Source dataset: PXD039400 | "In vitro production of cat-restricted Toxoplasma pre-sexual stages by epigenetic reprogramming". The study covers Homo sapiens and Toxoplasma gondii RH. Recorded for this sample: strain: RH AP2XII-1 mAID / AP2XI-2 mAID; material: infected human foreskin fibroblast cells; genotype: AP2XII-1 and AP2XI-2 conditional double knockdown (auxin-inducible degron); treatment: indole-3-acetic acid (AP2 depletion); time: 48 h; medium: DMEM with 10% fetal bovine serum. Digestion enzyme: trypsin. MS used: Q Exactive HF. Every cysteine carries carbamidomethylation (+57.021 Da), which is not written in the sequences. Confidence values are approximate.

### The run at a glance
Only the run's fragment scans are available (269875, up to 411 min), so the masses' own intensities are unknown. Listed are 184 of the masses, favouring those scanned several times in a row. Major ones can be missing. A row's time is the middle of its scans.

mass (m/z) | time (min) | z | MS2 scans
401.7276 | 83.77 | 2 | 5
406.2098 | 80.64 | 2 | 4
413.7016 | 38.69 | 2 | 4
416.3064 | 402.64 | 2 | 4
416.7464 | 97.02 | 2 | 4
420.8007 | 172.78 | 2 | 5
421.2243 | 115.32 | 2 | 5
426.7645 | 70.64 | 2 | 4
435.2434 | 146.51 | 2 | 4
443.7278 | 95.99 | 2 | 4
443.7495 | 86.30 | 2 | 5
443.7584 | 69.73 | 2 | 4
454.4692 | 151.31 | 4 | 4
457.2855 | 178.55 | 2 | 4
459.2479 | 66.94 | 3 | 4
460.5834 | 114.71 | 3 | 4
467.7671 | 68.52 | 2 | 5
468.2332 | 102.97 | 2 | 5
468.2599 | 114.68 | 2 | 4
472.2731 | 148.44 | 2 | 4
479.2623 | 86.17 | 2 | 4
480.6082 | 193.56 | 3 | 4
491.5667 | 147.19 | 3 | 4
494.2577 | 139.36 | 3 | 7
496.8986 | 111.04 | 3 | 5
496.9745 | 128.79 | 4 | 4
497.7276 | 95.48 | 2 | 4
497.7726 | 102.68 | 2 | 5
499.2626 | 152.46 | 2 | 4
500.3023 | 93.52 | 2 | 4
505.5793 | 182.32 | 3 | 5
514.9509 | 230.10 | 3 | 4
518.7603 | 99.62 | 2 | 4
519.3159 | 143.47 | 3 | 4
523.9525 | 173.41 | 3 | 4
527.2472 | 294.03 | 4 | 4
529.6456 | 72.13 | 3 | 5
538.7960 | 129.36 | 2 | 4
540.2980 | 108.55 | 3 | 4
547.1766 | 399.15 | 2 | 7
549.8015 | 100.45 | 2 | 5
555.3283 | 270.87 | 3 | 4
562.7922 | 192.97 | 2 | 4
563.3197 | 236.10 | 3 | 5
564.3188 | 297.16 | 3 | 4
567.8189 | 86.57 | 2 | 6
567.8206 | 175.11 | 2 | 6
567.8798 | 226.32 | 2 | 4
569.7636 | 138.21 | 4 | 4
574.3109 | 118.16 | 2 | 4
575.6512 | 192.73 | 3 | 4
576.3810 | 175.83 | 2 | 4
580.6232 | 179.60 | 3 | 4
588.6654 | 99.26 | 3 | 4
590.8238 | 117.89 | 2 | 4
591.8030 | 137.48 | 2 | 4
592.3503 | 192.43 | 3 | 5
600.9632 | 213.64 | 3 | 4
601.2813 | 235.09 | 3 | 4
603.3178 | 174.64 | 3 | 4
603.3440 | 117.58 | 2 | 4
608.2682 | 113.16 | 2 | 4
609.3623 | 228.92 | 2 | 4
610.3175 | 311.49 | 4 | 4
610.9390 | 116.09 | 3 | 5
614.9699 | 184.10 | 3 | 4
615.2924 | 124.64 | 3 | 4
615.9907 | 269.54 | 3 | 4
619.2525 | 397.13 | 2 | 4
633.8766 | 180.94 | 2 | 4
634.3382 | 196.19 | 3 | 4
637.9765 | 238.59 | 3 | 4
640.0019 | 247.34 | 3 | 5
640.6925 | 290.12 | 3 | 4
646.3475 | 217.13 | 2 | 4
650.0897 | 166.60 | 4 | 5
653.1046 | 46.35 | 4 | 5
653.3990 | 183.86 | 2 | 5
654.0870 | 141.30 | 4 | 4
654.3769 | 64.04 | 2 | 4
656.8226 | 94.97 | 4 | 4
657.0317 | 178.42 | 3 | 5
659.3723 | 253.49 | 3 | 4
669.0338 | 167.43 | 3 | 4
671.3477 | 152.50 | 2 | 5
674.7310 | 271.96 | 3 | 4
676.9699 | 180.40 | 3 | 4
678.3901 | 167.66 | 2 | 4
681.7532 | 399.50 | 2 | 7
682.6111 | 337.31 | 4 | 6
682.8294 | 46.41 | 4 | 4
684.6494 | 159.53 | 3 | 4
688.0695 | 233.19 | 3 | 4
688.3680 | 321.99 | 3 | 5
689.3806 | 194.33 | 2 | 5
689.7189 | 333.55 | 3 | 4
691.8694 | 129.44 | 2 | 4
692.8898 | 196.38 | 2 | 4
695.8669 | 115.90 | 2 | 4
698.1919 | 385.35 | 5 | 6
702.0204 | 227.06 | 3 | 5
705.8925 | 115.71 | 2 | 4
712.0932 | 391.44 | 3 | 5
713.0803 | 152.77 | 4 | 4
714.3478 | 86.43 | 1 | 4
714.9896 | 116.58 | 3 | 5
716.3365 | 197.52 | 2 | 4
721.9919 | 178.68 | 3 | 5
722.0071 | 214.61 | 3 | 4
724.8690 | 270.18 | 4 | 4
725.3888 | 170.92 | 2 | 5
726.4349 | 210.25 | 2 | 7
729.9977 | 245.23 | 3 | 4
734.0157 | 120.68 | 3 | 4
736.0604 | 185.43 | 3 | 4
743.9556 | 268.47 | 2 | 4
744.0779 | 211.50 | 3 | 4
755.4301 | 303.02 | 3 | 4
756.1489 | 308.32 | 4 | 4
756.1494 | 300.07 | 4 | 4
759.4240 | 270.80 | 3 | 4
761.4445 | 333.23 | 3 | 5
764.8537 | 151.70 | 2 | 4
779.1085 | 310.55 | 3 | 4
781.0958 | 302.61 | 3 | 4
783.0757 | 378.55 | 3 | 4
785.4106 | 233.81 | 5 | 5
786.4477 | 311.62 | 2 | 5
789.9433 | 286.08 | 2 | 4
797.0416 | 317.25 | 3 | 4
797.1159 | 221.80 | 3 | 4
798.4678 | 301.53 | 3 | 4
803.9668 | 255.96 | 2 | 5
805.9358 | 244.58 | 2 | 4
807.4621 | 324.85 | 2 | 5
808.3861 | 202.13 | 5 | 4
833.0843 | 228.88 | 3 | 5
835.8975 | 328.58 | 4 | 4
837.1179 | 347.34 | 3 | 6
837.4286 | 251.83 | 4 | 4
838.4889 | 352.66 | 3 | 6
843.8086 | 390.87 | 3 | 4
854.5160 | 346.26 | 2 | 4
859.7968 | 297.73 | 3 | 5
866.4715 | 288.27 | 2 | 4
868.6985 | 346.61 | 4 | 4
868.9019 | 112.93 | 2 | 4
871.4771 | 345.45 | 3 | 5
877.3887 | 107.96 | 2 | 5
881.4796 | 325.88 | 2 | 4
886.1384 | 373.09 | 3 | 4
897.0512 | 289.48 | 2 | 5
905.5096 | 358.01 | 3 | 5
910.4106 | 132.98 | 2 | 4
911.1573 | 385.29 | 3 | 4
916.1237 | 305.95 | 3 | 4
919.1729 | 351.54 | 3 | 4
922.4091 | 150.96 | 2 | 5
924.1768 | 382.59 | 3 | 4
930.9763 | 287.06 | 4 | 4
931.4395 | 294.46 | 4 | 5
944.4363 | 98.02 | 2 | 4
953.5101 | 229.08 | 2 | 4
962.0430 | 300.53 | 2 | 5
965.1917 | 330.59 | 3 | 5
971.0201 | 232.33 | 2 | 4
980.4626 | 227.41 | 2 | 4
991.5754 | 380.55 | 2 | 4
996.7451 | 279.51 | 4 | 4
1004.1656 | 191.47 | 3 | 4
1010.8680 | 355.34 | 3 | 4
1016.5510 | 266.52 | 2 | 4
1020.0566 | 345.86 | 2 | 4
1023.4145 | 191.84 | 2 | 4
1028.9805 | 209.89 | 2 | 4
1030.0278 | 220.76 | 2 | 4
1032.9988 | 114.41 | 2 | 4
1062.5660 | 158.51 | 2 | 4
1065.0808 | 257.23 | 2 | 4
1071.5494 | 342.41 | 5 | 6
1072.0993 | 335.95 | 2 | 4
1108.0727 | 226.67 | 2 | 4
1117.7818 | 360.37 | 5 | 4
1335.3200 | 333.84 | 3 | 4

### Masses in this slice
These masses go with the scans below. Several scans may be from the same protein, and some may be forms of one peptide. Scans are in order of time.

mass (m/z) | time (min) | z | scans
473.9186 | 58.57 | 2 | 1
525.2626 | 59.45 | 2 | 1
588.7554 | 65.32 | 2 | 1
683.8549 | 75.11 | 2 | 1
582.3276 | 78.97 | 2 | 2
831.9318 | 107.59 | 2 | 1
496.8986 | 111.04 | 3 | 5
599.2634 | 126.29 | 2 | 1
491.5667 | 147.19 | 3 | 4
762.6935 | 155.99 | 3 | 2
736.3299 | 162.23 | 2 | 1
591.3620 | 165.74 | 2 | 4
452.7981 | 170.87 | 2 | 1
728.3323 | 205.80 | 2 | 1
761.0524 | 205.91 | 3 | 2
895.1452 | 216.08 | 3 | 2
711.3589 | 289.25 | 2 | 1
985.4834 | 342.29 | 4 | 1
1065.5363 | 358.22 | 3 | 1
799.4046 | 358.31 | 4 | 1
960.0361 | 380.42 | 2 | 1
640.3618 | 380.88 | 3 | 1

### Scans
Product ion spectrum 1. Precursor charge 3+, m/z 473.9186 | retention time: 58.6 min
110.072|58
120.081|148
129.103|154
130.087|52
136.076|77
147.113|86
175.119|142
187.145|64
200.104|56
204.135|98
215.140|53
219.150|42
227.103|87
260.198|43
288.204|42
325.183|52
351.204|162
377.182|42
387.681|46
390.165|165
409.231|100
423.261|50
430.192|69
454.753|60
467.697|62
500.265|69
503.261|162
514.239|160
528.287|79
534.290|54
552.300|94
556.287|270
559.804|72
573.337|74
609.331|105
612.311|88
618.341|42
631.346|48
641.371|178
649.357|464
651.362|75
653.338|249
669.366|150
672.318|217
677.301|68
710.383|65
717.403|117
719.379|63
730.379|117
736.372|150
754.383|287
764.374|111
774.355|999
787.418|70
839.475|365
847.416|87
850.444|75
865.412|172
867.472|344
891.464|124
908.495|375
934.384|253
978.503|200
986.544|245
First choice: LEKEGDVPEYLK
Probability correct: 0.99
Fragment ions: y1-H2O 129.103, y1-NH3 130.087, imm Y 136.076, y1 147.113, a2 215.140, y2 260.198, y5++ 325.183, y3 423.261, b4 500.265, y4-H2O 534.290, y4 552.300, y5-H2O 631.346, y5 649.357, b6 672.318, b8-H2O 850.444

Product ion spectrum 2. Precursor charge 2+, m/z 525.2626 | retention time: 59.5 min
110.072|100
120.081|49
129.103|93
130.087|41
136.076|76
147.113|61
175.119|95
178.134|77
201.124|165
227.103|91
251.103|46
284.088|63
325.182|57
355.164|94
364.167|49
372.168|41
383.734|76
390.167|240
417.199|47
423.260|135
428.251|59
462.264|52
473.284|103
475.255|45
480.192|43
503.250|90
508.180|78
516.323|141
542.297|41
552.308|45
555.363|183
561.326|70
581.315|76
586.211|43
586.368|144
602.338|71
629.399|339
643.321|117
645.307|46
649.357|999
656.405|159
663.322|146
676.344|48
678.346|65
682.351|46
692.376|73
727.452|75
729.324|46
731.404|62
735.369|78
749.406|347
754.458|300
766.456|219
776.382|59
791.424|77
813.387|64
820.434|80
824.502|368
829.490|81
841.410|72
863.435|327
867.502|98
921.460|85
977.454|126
Compared with scan 1, the neutral mass is about 370.22 Da lighter. The peaks in common include that scan's y1, y3, y4, y5 and y5++.
First choice: EGDVPEYLK
Probability correct: 0.99
Fragment ions: y1-H2O 129.103, y1-NH3 130.087, imm Y 136.076, y1 147.113, b3-H2O 284.088, y5++ 325.182, internal-PEY 390.167, y3 423.260, internal-PEYL 503.250, y4 552.308, y5 649.357, y6-NH3 731.404

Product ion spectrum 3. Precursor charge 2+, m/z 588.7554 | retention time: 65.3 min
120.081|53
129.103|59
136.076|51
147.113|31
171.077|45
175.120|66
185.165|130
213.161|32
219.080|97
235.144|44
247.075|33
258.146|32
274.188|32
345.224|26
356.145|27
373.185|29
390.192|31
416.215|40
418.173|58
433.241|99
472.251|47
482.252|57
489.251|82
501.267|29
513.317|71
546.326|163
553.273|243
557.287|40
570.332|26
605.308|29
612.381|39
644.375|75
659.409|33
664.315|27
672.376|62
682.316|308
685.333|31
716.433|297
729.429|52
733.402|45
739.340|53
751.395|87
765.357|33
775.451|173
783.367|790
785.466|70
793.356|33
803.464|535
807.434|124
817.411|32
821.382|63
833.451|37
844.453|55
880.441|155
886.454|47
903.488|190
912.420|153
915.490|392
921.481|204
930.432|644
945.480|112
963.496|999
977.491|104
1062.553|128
First choice: DMFTEYNTR
Probability correct: 0.99
Fragment ions: imm F 120.081, imm Y 136.076, y1 175.120, a2 219.080, b2 247.075, y3-NH3 373.185, y4 553.273, y5 682.316, y6-H2O 765.357, y6 783.367, y7-H2O 912.420, y7 930.432

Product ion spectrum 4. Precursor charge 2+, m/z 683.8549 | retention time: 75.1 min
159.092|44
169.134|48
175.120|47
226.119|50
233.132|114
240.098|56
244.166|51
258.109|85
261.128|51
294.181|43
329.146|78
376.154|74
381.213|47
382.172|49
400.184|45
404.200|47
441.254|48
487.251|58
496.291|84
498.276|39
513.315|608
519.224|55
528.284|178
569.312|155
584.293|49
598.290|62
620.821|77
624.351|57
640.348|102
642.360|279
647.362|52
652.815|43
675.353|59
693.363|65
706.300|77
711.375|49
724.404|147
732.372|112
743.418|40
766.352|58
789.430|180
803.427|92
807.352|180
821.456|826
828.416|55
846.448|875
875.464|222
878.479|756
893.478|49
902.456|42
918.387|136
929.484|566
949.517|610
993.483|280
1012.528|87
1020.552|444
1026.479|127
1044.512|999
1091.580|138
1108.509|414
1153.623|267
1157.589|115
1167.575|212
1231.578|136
First choice: SSTAAAGPPVFAYK
Probability correct: 0.99
Fragment ions: internal-AGP 226.119, b3-H2O 258.109, internal-PPV 294.181, b4-H2O 329.146, y3 381.213, b5-H2O 400.184, y4 528.284, internal-PPVFAY 675.353, y6 724.404, y7 821.456, y8 878.479, y9 949.517, y10 1020.552, y11 1091.580

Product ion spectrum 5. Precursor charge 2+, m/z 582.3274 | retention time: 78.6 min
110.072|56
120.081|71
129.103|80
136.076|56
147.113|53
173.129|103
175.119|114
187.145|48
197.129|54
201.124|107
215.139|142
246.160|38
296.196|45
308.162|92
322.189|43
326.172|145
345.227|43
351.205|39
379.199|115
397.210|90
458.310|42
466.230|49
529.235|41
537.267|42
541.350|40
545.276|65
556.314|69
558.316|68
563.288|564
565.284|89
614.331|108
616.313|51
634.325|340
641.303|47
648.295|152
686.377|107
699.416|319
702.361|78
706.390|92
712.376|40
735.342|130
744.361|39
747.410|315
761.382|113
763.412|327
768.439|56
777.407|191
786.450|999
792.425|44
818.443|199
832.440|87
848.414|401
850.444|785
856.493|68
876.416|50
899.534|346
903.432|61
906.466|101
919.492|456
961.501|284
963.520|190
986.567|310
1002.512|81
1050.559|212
First choice: LSLSGTM[Oxidation]IVAR
Probability correct: 0.99
Fragment ions: a2 173.129, y1 175.119, b2 201.124, y2 246.160, b3-H2O 296.196, y3 345.227, y4 458.310, y7-CH4SO 699.416, y6 706.390, y7 763.412, y8-CH4SO 786.450, y8-H2O 832.440, y8 850.444, y9-CH4SO 899.534, y9 963.520, y10-CH4SO 986.567, y10 1050.559
Looks chimeric with: EITALAPSTMK (2+), giving y1 147.113, y3 379.199, y4 466.230, y5 563.288, y6 634.325, y7 747.410, y8 818.443, y9 919.492

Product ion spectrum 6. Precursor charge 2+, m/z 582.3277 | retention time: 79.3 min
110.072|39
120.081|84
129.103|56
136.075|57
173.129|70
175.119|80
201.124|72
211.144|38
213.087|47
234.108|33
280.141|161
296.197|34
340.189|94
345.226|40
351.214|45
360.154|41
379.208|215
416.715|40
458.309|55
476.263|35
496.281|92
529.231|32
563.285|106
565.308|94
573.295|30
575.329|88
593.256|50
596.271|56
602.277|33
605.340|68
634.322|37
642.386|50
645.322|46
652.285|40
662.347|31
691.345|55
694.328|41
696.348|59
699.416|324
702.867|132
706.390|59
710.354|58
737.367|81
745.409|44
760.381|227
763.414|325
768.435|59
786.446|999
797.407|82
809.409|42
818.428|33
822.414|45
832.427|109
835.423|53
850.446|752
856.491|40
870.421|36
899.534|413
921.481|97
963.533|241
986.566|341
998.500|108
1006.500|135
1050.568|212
Same precursor as scan 5. The peaks in common include that scan's y1, y3, y4, y6, y7, y8, y9 and y10.
First choice: LSLSGTM[Oxidation]IVAR
Probability correct: 0.99
Fragment ions: a2 173.129, y1 175.119, b2 201.124, b3-H2O 296.197, y3 345.226, y4 458.309, y5 605.340, y7-CH4SO 699.416, y6 706.390, y7-H2O 745.409, y7 763.414, y8-CH4SO 786.446, y8-H2O 832.427, y8 850.446, y9-CH4SO 899.534, y9 963.533, y10-CH4SO 986.566, y10 1050.568

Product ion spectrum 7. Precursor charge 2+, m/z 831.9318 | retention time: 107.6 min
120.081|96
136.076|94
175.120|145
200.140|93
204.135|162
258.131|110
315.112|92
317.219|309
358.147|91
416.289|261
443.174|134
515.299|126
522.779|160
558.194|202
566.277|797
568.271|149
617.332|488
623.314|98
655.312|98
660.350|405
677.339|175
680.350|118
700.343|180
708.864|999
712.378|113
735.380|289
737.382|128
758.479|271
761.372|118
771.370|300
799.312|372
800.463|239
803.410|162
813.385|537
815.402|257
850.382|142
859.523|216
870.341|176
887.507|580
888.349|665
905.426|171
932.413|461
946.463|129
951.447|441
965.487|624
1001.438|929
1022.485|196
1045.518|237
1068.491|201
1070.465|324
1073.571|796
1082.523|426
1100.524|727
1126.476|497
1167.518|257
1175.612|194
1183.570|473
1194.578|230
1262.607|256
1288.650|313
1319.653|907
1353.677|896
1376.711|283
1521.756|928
First choice: VFPGCQDTGTAIVLGK
Probability correct: 0.90
Fragment ions: imm F 120.081, y2 204.135, y3 317.219, y4 416.289, y12-NH3++ 623.314, y14++ 708.864, y8 758.479, y9 859.523

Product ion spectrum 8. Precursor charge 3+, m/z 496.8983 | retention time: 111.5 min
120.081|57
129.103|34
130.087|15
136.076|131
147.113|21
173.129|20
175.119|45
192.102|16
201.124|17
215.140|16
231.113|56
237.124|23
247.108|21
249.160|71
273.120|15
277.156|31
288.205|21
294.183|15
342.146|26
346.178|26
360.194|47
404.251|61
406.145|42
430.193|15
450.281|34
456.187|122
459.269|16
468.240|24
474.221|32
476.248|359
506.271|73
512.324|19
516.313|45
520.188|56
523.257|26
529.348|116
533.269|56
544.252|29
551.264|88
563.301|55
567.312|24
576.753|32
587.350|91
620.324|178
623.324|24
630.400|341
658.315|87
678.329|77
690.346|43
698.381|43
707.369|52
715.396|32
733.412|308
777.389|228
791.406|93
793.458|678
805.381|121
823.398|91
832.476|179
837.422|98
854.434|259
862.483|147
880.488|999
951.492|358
First choice: QFM[Oxidation]DPFRPCFK
Probability correct: 0.99
Fragment ions: imm F 120.081, y1-H2O 129.103, y1-NH3 130.087, y1 147.113, y2-NH3 277.156, y2 294.183, b3-NH3 406.145, y7++ 476.248, b4-H2O 520.188, y4 551.264, internal-PFRPC 658.315, y5-NH3 690.346, y5 707.369, internal-PFRPCF 805.381, y6-NH3 837.422, y6 854.434, y7 951.492

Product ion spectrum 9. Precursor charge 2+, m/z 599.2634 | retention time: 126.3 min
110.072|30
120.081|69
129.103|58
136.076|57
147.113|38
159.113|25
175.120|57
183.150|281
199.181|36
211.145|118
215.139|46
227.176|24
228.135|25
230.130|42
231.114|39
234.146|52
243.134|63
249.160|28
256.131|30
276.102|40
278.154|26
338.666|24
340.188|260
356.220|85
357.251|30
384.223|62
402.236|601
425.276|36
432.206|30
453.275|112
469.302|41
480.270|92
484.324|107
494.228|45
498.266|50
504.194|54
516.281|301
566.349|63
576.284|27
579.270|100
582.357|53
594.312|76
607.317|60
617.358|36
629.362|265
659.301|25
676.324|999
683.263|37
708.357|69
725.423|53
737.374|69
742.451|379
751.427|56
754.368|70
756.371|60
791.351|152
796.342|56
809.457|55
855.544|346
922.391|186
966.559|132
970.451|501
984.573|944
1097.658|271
First choice: QFMDPFRPC
Probability correct: 0.99
Fragment ions: imm F 120.081, y2 276.102, y5++ 338.666, y3 432.206, b4-H2O 504.194, y4 579.270, y5-NH3 659.301, y5 676.324, y6 791.351, y7 922.391

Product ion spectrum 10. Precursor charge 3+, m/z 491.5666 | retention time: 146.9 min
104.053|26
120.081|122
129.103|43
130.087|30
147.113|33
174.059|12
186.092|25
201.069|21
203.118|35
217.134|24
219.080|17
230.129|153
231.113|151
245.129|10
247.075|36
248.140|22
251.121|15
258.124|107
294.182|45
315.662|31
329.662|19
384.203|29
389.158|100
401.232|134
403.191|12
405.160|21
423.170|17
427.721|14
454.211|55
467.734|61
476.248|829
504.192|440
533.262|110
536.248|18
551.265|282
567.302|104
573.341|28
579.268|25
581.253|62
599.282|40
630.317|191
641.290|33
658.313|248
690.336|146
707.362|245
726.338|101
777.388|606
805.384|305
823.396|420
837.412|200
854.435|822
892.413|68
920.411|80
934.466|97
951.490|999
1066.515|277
Compared with scan 8, this peptide measures about 16.00 Da lighter. Recurring here: scan 8's y1, y2, y4, y5, y6, y7 and y7++.
First choice: QFMDPFRPCFK
Probability correct: 0.99
Fragment ions: imm M 104.053, imm F 120.081, y1-H2O 129.103, y1-NH3 130.087, y1 147.113, internal-PF-CO 217.134, internal-MD-CO 219.080, internal-PF 245.129, internal-MD 247.075, a2 248.140, b2-H2O 258.124, y2 294.182, internal-PFR 401.232, internal-PCF 405.160, y6++ 427.721, y3 454.211, y7-NH3++ 467.734, y7++ 476.248, b4-H2O 504.192, y4 551.265, b9-H2O++ 581.253, y9++ 599.282, internal-PFRPC 658.313, y5-NH3 690.336, y5 707.362, internal-PFRPCF 805.384, y6-NH3 837.412, y6 854.435, y7-NH3 934.466, y7 951.490, y8 1066.515

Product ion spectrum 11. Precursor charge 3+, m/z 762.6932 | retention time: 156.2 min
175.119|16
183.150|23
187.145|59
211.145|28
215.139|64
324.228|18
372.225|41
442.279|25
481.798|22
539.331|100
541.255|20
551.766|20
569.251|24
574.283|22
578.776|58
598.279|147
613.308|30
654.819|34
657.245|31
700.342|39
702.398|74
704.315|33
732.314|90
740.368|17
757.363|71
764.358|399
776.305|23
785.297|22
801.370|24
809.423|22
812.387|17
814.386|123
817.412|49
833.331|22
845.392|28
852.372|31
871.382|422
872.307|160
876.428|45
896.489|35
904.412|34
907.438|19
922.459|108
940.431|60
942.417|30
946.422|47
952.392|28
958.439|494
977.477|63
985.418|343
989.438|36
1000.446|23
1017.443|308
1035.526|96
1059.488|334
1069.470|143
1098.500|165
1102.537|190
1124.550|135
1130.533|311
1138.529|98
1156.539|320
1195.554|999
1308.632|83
First choice: LASCHYLDGLPTSGGGSSFGFR
Probability correct: 0.99
Fragment ions: y1 175.119, a5 541.255, b5 569.251, y12++ 578.776, y5 613.308, y14-H2O++ 654.819, y6 700.342, a6 704.315, b6 732.314, y7 757.363, y8 814.386, b7 845.392, y10-H2O 940.431, b8-H2O 942.417, y10 958.439, b9 1017.443, y11 1059.488, a10 1102.537, b10 1130.533, y12-H2O 1138.529, y12 1156.539, y14-H2O 1308.632

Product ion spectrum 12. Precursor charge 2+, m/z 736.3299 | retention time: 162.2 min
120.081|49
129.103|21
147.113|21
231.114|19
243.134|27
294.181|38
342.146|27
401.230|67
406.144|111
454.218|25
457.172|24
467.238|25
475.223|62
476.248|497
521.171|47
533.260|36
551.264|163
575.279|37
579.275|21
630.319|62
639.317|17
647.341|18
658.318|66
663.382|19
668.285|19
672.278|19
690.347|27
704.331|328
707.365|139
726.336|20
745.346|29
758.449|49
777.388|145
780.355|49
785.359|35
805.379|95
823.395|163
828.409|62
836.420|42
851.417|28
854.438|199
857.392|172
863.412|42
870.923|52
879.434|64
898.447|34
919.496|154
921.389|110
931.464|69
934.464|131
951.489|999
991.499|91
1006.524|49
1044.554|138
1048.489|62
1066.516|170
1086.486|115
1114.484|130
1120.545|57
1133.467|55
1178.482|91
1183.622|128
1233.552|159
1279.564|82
Compared with scan 8, this peptide measures about 17.03 Da lighter. Shared peaks include scan 8's y1, y2, y4, y5, y6, y7 and y7++.
First choice: [Gln->pyro-Glu]-QFM[Oxidation]DPFRPCFK
Probability correct: 0.99
Fragment ions: imm F 120.081, y1-H2O 129.103, y1 147.113, a2 231.114, y2 294.181, b3-CH4SO 342.146, internal-PFR 401.230, b3 406.144, y3 454.218, b4-CH4SO 457.172, y7++ 476.248, b4 521.171, y4 551.264, internal-PFRPC 658.318, y5-NH3 690.347, precursor-CH4SO++ 704.331, y5 707.365, internal-PFRPCF 805.379, y6 854.438, b7-CH4SO 857.392, b7 921.389, y7-NH3 934.464, y7 951.489, y8 1066.516, b9-CH4SO 1114.484, b9 1178.482

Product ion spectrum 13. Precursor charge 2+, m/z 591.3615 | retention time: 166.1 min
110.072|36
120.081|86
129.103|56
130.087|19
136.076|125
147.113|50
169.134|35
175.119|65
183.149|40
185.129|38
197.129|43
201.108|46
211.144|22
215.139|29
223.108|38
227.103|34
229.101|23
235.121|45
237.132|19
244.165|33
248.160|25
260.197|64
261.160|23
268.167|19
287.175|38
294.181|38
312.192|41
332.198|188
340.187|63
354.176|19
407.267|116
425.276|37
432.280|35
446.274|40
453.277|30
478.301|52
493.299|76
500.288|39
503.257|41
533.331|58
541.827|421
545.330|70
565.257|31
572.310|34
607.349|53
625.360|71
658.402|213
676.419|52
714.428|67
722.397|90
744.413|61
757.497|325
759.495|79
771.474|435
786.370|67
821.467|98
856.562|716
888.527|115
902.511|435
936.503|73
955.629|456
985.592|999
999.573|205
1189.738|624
First choice: VPPELLTALTK
Probability correct: 0.99
Fragment ions: y1-H2O 129.103, y1-NH3 130.087, y1 147.113, a2 169.134, b2 197.129, y2 248.160, b3 294.181, internal-PEL 340.187, y4 432.280, y9++ 493.299, y5 533.331, y10++ 541.827, y7 759.495, b8 821.467, y8 888.527, y9 985.592

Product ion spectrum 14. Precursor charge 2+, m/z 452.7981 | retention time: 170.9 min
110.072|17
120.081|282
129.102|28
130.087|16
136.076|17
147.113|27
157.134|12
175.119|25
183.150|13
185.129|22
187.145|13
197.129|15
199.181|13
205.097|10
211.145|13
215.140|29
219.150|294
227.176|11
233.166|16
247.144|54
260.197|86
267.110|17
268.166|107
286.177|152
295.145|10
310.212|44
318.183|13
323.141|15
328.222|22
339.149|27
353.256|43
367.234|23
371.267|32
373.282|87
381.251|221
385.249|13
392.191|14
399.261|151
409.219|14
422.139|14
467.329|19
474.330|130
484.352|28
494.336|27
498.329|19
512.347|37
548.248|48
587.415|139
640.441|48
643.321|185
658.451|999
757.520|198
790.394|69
First choice: FVALTLLK
Probability correct: 0.99
Fragment ions: imm F 120.081, y1-H2O 129.102, y1-NH3 130.087, y1 147.113, internal-AL-CO 157.134, internal-AL 185.129, internal-LT-CO 187.145, internal-LT-H2O 197.129, internal-LL-CO 199.181, internal-LT 215.140, a2 219.150, internal-LL 227.176, b2 247.144, y2 260.197, internal-ALT-H2O 268.166, internal-ALT 286.177, internal-LTL-H2O 310.212, b3 318.183, internal-LTL 328.222, y3 373.282, internal-ALTL 399.261, y4 474.330, y5 587.415, y6-H2O 640.441, y6 658.451, y7 757.520

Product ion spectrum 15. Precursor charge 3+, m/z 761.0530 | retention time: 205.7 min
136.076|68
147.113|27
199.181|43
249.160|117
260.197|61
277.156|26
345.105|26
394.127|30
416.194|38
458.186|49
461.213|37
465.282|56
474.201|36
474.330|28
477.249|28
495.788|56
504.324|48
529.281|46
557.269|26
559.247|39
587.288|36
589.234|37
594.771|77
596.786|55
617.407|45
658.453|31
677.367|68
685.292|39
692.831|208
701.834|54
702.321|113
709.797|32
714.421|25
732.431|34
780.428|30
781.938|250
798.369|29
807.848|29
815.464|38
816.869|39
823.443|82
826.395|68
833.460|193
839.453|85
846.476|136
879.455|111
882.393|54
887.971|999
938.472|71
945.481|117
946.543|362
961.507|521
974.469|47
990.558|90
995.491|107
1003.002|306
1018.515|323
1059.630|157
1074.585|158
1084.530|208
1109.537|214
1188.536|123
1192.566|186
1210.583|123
Compared with scan 14, the neutral mass is about 1376.56 Da heavier. Recurring here: scan 14's y1, y2, y4 and y6.
First choice: IYDDPDASDNDRFVALTLLK
Probability correct: 0.99
Fragment ions: imm Y 136.076, y1 147.113, a2 249.160, y2 260.197, b2 277.156, internal-DND 345.105, internal-YDD 394.127, y4 474.330, y6 658.453, y14++ 781.938, y15++ 839.453, y16-NH3++ 879.455, y16++ 887.971, y17++ 945.481, y18++ 1003.002, y19++ 1084.530

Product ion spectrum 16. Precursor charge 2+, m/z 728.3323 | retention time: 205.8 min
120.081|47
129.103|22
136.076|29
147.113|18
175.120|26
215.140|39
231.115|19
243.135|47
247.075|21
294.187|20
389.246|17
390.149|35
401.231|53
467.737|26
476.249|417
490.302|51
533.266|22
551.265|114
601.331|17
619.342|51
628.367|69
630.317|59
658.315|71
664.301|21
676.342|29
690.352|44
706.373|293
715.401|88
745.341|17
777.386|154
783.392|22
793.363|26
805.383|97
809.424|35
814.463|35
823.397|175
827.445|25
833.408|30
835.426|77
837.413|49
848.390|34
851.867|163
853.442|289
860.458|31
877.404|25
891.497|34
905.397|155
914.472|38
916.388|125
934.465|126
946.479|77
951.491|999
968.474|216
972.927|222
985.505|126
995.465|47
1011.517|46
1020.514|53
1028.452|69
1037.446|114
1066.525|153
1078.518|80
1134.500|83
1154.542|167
Compared with scan 12, the neutral mass is about 16.00 Da lighter. Recurring here: scan 12's y1, y2, y4, y7, y7++ and y8. Moved by the same mass: scan 12's b3 to 390.149, b7 to 905.397.
First choice: [Gln->pyro-Glu]-QFMDPFRPCFK
Probability correct: 0.99
Fragment ions: imm F 120.081, y1-H2O 129.103, y1 147.113, a2 231.115, y2 294.187, b3 390.149, internal-PFR 401.231, y7-NH3++ 467.737, y7++ 476.249, y4 551.265, internal-PFRPC 658.315, y10-NH3++ 664.301, internal-PFRPCF 805.383, y6-NH3 837.413, a7 877.404, b7 905.397, y7-NH3 934.465, y7 951.491, y8 1066.525

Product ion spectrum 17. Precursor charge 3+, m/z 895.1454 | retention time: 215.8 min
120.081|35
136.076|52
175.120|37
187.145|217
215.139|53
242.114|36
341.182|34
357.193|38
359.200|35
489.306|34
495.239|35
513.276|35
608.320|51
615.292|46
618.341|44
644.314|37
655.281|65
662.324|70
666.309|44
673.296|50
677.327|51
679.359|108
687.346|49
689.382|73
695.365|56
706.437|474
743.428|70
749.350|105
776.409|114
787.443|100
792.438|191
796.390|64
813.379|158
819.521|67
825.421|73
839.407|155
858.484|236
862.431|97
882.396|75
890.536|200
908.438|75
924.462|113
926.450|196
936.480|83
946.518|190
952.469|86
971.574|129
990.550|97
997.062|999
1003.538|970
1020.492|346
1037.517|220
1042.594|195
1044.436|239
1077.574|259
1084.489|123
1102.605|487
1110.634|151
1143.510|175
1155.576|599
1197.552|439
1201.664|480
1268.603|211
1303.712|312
First choice: TIGTSACPPYHLAIVVGGLSAEQTLK
Probability correct: 0.90
Fragment ions: imm Y 136.076, a2 187.145, b2 215.139, y4 489.306, b6-H2O 513.276, internal-PPYHL 608.320, y5 618.341, b7-H2O 673.296, y6 689.382, y7 776.409, y9 946.518, y19++ 997.062, y10 1003.538, y11 1102.605, y12 1201.664

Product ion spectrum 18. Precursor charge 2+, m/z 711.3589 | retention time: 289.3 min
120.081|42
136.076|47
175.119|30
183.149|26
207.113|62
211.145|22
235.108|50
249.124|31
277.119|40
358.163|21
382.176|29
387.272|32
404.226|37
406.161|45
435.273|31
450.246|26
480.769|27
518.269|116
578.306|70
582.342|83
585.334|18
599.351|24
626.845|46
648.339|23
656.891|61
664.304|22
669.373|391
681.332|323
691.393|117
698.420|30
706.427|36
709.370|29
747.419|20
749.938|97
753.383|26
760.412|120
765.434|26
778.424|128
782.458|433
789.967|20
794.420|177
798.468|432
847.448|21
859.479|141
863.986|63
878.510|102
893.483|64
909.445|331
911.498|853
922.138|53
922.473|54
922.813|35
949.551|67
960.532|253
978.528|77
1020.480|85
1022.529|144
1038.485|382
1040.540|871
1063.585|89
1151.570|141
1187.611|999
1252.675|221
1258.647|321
First choice: YAFEEISFFLR
Probability correct: 0.99
Fragment ions: imm F 120.081, imm Y 136.076, y1 175.119, a2 207.113, b2 235.108, internal-FE-CO 249.124, internal-FE 277.119, b3 382.176, internal-FEE 406.161, y3 435.273, y4 582.342, y5 669.373, y6-NH3 765.434, y6 782.458, y7-H2O 893.483, y7 911.498, y8-H2O 1022.529, y8 1040.540, y9 1187.611, y10 1258.647

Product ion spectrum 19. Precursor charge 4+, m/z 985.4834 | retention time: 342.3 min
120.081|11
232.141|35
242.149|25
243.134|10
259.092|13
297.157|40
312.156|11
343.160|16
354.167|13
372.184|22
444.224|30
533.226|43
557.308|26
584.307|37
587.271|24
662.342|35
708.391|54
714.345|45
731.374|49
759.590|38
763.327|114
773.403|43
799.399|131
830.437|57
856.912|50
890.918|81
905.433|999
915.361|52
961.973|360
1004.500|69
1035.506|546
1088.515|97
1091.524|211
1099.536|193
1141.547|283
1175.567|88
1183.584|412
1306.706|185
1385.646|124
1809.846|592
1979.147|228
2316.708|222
First choice: IQADGVFVEELEENPAQFLPDVLEDHLKTEGEDGR
Probability correct: 0.99
Fragment ions: imm F 120.081, y2 232.141, b2 242.149, internal-EL 243.134, internal-EE 259.092, internal-PAQ 297.157, internal-PDV 312.156, internal-ADGV 343.160, internal-PAQF 444.224, y5 533.226, internal-PAQFL 557.308, b6 584.307, b7-NH3 714.345, b7 731.374, y7 763.327, y14++ 799.399, b8 830.437, y15++ 856.912, y16++ 905.433, y17++ 961.973, y9 1004.500, y18++ 1035.506, b10 1088.515, y19++ 1099.536, y10 1141.547, y21++ 1183.584, y12 1385.646, y16 1809.846

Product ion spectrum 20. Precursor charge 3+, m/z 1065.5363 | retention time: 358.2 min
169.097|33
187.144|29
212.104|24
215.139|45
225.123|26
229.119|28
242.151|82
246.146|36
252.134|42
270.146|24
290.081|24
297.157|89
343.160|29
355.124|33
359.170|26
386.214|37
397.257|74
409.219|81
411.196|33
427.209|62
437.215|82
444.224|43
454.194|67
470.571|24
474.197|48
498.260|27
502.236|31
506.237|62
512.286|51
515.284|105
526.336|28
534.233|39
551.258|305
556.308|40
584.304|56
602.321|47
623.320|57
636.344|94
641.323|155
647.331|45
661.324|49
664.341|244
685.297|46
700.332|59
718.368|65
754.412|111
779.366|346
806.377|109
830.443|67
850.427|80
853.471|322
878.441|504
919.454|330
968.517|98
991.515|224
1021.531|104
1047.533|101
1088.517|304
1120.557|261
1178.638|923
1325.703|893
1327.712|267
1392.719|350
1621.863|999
Relative to scan 19, the neutral mass is about 744.32 Da lighter. Recurring here: that scan's b2, b6, b8 and b10. Moved by the same mass: that scan's y12 to 641.323 (y5 here).
First choice: IQADGVFVEELEENPAQFLPDVLEDHLK
Probability correct: 0.90
Fragment ions: internal-PA 169.097, internal-NP 212.104, b2-NH3 225.123, internal-VE 229.119, b2 242.151, internal-PAQ 297.157, internal-ADGV 343.160, y3 397.257, internal-NPAQ 411.196, internal-PAQF 444.224, y4 512.286, a6 556.308, b6 584.304, y5-H2O 623.320, y5 641.323, y6 754.412, b8 830.443, y7 853.471, y8 968.517, y9-H2O 1047.533, b10 1088.517, y10 1178.638, y11 1325.703, y14 1621.863

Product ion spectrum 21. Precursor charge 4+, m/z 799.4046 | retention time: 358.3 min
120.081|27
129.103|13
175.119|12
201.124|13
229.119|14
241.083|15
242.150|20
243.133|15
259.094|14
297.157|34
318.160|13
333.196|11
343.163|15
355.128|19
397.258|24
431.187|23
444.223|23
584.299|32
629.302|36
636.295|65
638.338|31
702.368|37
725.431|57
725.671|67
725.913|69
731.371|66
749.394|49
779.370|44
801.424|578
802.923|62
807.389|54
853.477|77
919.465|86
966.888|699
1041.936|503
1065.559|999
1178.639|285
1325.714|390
The same neutral mass as scan 20, at another charge and at about the same time. Shared peaks include that scan's b2, b6, y3, y7, y10 and y11.
First choice: IQADGVFVEELEENPAQFLPDVLEDHLK
Probability correct: 0.90
Fragment ions: imm F 120.081, y1-H2O 129.103, internal-VE-CO 201.124, internal-VE 229.119, internal-EE-H2O 241.083, b2 242.150, internal-EL 243.133, internal-EE 259.094, internal-PAQ 297.157, internal-ADGV 343.163, y3 397.258, internal-PAQF 444.223, b6 584.299, b7 731.371, y14-NH3++ 802.923, y7 853.477, y9 1065.559, y10 1178.639, y11 1325.714

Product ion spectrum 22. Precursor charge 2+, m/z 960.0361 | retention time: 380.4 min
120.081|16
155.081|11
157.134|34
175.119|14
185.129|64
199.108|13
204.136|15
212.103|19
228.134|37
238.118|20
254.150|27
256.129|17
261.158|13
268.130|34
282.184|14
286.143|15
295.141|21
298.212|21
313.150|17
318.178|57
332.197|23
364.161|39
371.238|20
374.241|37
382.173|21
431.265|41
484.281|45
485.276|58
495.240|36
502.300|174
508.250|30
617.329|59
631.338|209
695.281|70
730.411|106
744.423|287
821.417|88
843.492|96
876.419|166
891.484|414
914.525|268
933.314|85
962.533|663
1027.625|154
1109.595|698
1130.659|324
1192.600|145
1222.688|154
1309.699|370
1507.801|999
First choice: ALLNPTSLFAFLEQNIK
Probability correct: 0.99
Fragment ions: imm F 120.081, a2 157.134, b2 185.129, internal-PT 199.108, internal-LN 228.134, internal-LF 261.158, b3 298.212, internal-LFA 332.197, y3 374.241, y4-NH3 485.276, y4 502.300, internal-PTSLFA 617.329, y5 631.338, y6 744.423, y7 891.484, y8 962.533, y9 1109.595, y10 1222.688, y11 1309.699, y13 1507.801
Looks chimeric with: GPGTSFEFALAIVEALNGK (2+), giving b2 155.081, y2 204.136, b3 212.103, b4 313.150, y3 318.178, y7 730.411, y8 843.492, y9 914.525

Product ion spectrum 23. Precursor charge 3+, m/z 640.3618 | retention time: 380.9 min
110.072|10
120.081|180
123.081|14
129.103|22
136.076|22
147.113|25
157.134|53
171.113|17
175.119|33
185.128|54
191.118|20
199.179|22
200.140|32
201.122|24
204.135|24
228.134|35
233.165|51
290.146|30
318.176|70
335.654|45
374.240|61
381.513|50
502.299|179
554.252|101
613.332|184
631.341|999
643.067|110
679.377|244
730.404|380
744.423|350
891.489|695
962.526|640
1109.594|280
The same neutral mass as scan 22, at another charge and at about the same time. Shared peaks include scan 22's b2, y3, y4, y5, y6, y7, y8 and y9.
First choice: ALLNPTSLFAFLEQNIK
Probability correct: 0.99
Fragment ions: imm F 120.081, y1-H2O 129.103, y1 147.113, a2 157.134, b2 185.128, internal-LN-CO 200.140, internal-SL 201.122, internal-LN 228.134, y3 374.240, y4 502.299, y5-H2O 613.332, y5 631.341, b7-H2O 679.377, y6 744.423, y7 891.489, y8 962.526, y9 1109.594

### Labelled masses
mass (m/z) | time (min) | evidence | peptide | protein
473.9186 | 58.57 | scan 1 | LEKEGDVPEYLK | Fumarate hydratase (V5BD96)
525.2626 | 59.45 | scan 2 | EGDVPEYLK | Fumarate hydratase (V5BD96)
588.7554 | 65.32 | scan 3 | DMFTEYNTR | Fumarate hydratase (V5BD96)
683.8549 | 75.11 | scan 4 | SSTAAAGPPVFAYK | Fumarate hydratase (V5BD96)
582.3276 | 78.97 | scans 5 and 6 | LSLSGTM[Oxidation]IVAR | Fumarate hydratase (V5BD96)
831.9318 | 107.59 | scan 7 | VFPGCQDTGTAIVLGK | Fumarate hydratase (V5BD96)
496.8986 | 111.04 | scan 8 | QFM[Oxidation]DPFRPCFK | Tryptophan--tRNA ligase, cytoplasmic (B9PU09)
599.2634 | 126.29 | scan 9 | QFMDPFRPC | Tryptophan--tRNA ligase, cytoplasmic (B9PU09)
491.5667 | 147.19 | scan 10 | QFMDPFRPCFK | Tryptophan--tRNA ligase, cytoplasmic (B9PU09)
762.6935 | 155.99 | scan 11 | LASCHYLDGLPTSGGGSSFGFR | Fumarate hydratase (V5BD96)
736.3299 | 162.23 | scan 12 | [Gln->pyro-Glu]-QFM[Oxidation]DPFRPCFK | Tryptophan--tRNA ligase, cytoplasmic (B9PU09)
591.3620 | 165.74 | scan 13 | VPPELLTALTK | Fumarate hydratase (V5BD96)
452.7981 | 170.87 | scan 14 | FVALTLLK | Fumarate hydratase (V5BD96)
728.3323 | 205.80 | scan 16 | [Gln->pyro-Glu]-QFMDPFRPCFK | Tryptophan--tRNA ligase, cytoplasmic (B9PU09)
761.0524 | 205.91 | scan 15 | IYDDPDASDNDRFVALTLLK | Fumarate hydratase (V5BD96)
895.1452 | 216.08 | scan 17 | TIGTSACPPYHLAIVVGGLSAEQTLK | Fumarate hydratase (V5BD96)
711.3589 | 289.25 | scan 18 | YAFEEISFFLR | Fumarate hydratase (V5BD96)
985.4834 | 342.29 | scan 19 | IQADGVFVEELEENPAQFLPDVLEDHLKTEGEDGR | Fumarate hydratase (V5BD96)
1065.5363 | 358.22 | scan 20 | IQADGVFVEELEENPAQFLPDVLEDHLK | Fumarate hydratase (V5BD96)
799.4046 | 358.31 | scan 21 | IQADGVFVEELEENPAQFLPDVLEDHLK | Fumarate hydratase (V5BD96)
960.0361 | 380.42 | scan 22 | ALLNPTSLFAFLEQNIK | Fumarate hydratase (V5BD96)
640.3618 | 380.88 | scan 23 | ALLNPTSLFAFLEQNIK | Fumarate hydratase (V5BD96)

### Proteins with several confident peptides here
- Scans 1, 2, 3, 4, 5, 6, 7, 11, 13, 14, 15, 17, 18, 19, 20, 21, 22 and 23: 15 peptides of Fumarate hydratase (TGVEG_267330, V5BD96, Toxoplasma gondii). These scans cover residues 221-234, 272-293, 303-322, 331-346, 383-391, 431-473, 477-498, 558-592, 619-629 and 640-651 of its 776 residues.
- Scans 8, 9, 10, 12 and 16: 2 peptides of Tryptophan--tRNA ligase, cytoplasmic (TGVEG_288360, B9PU09, Toxoplasma gondii). These scans cover residues 675-685 of its 689 residues.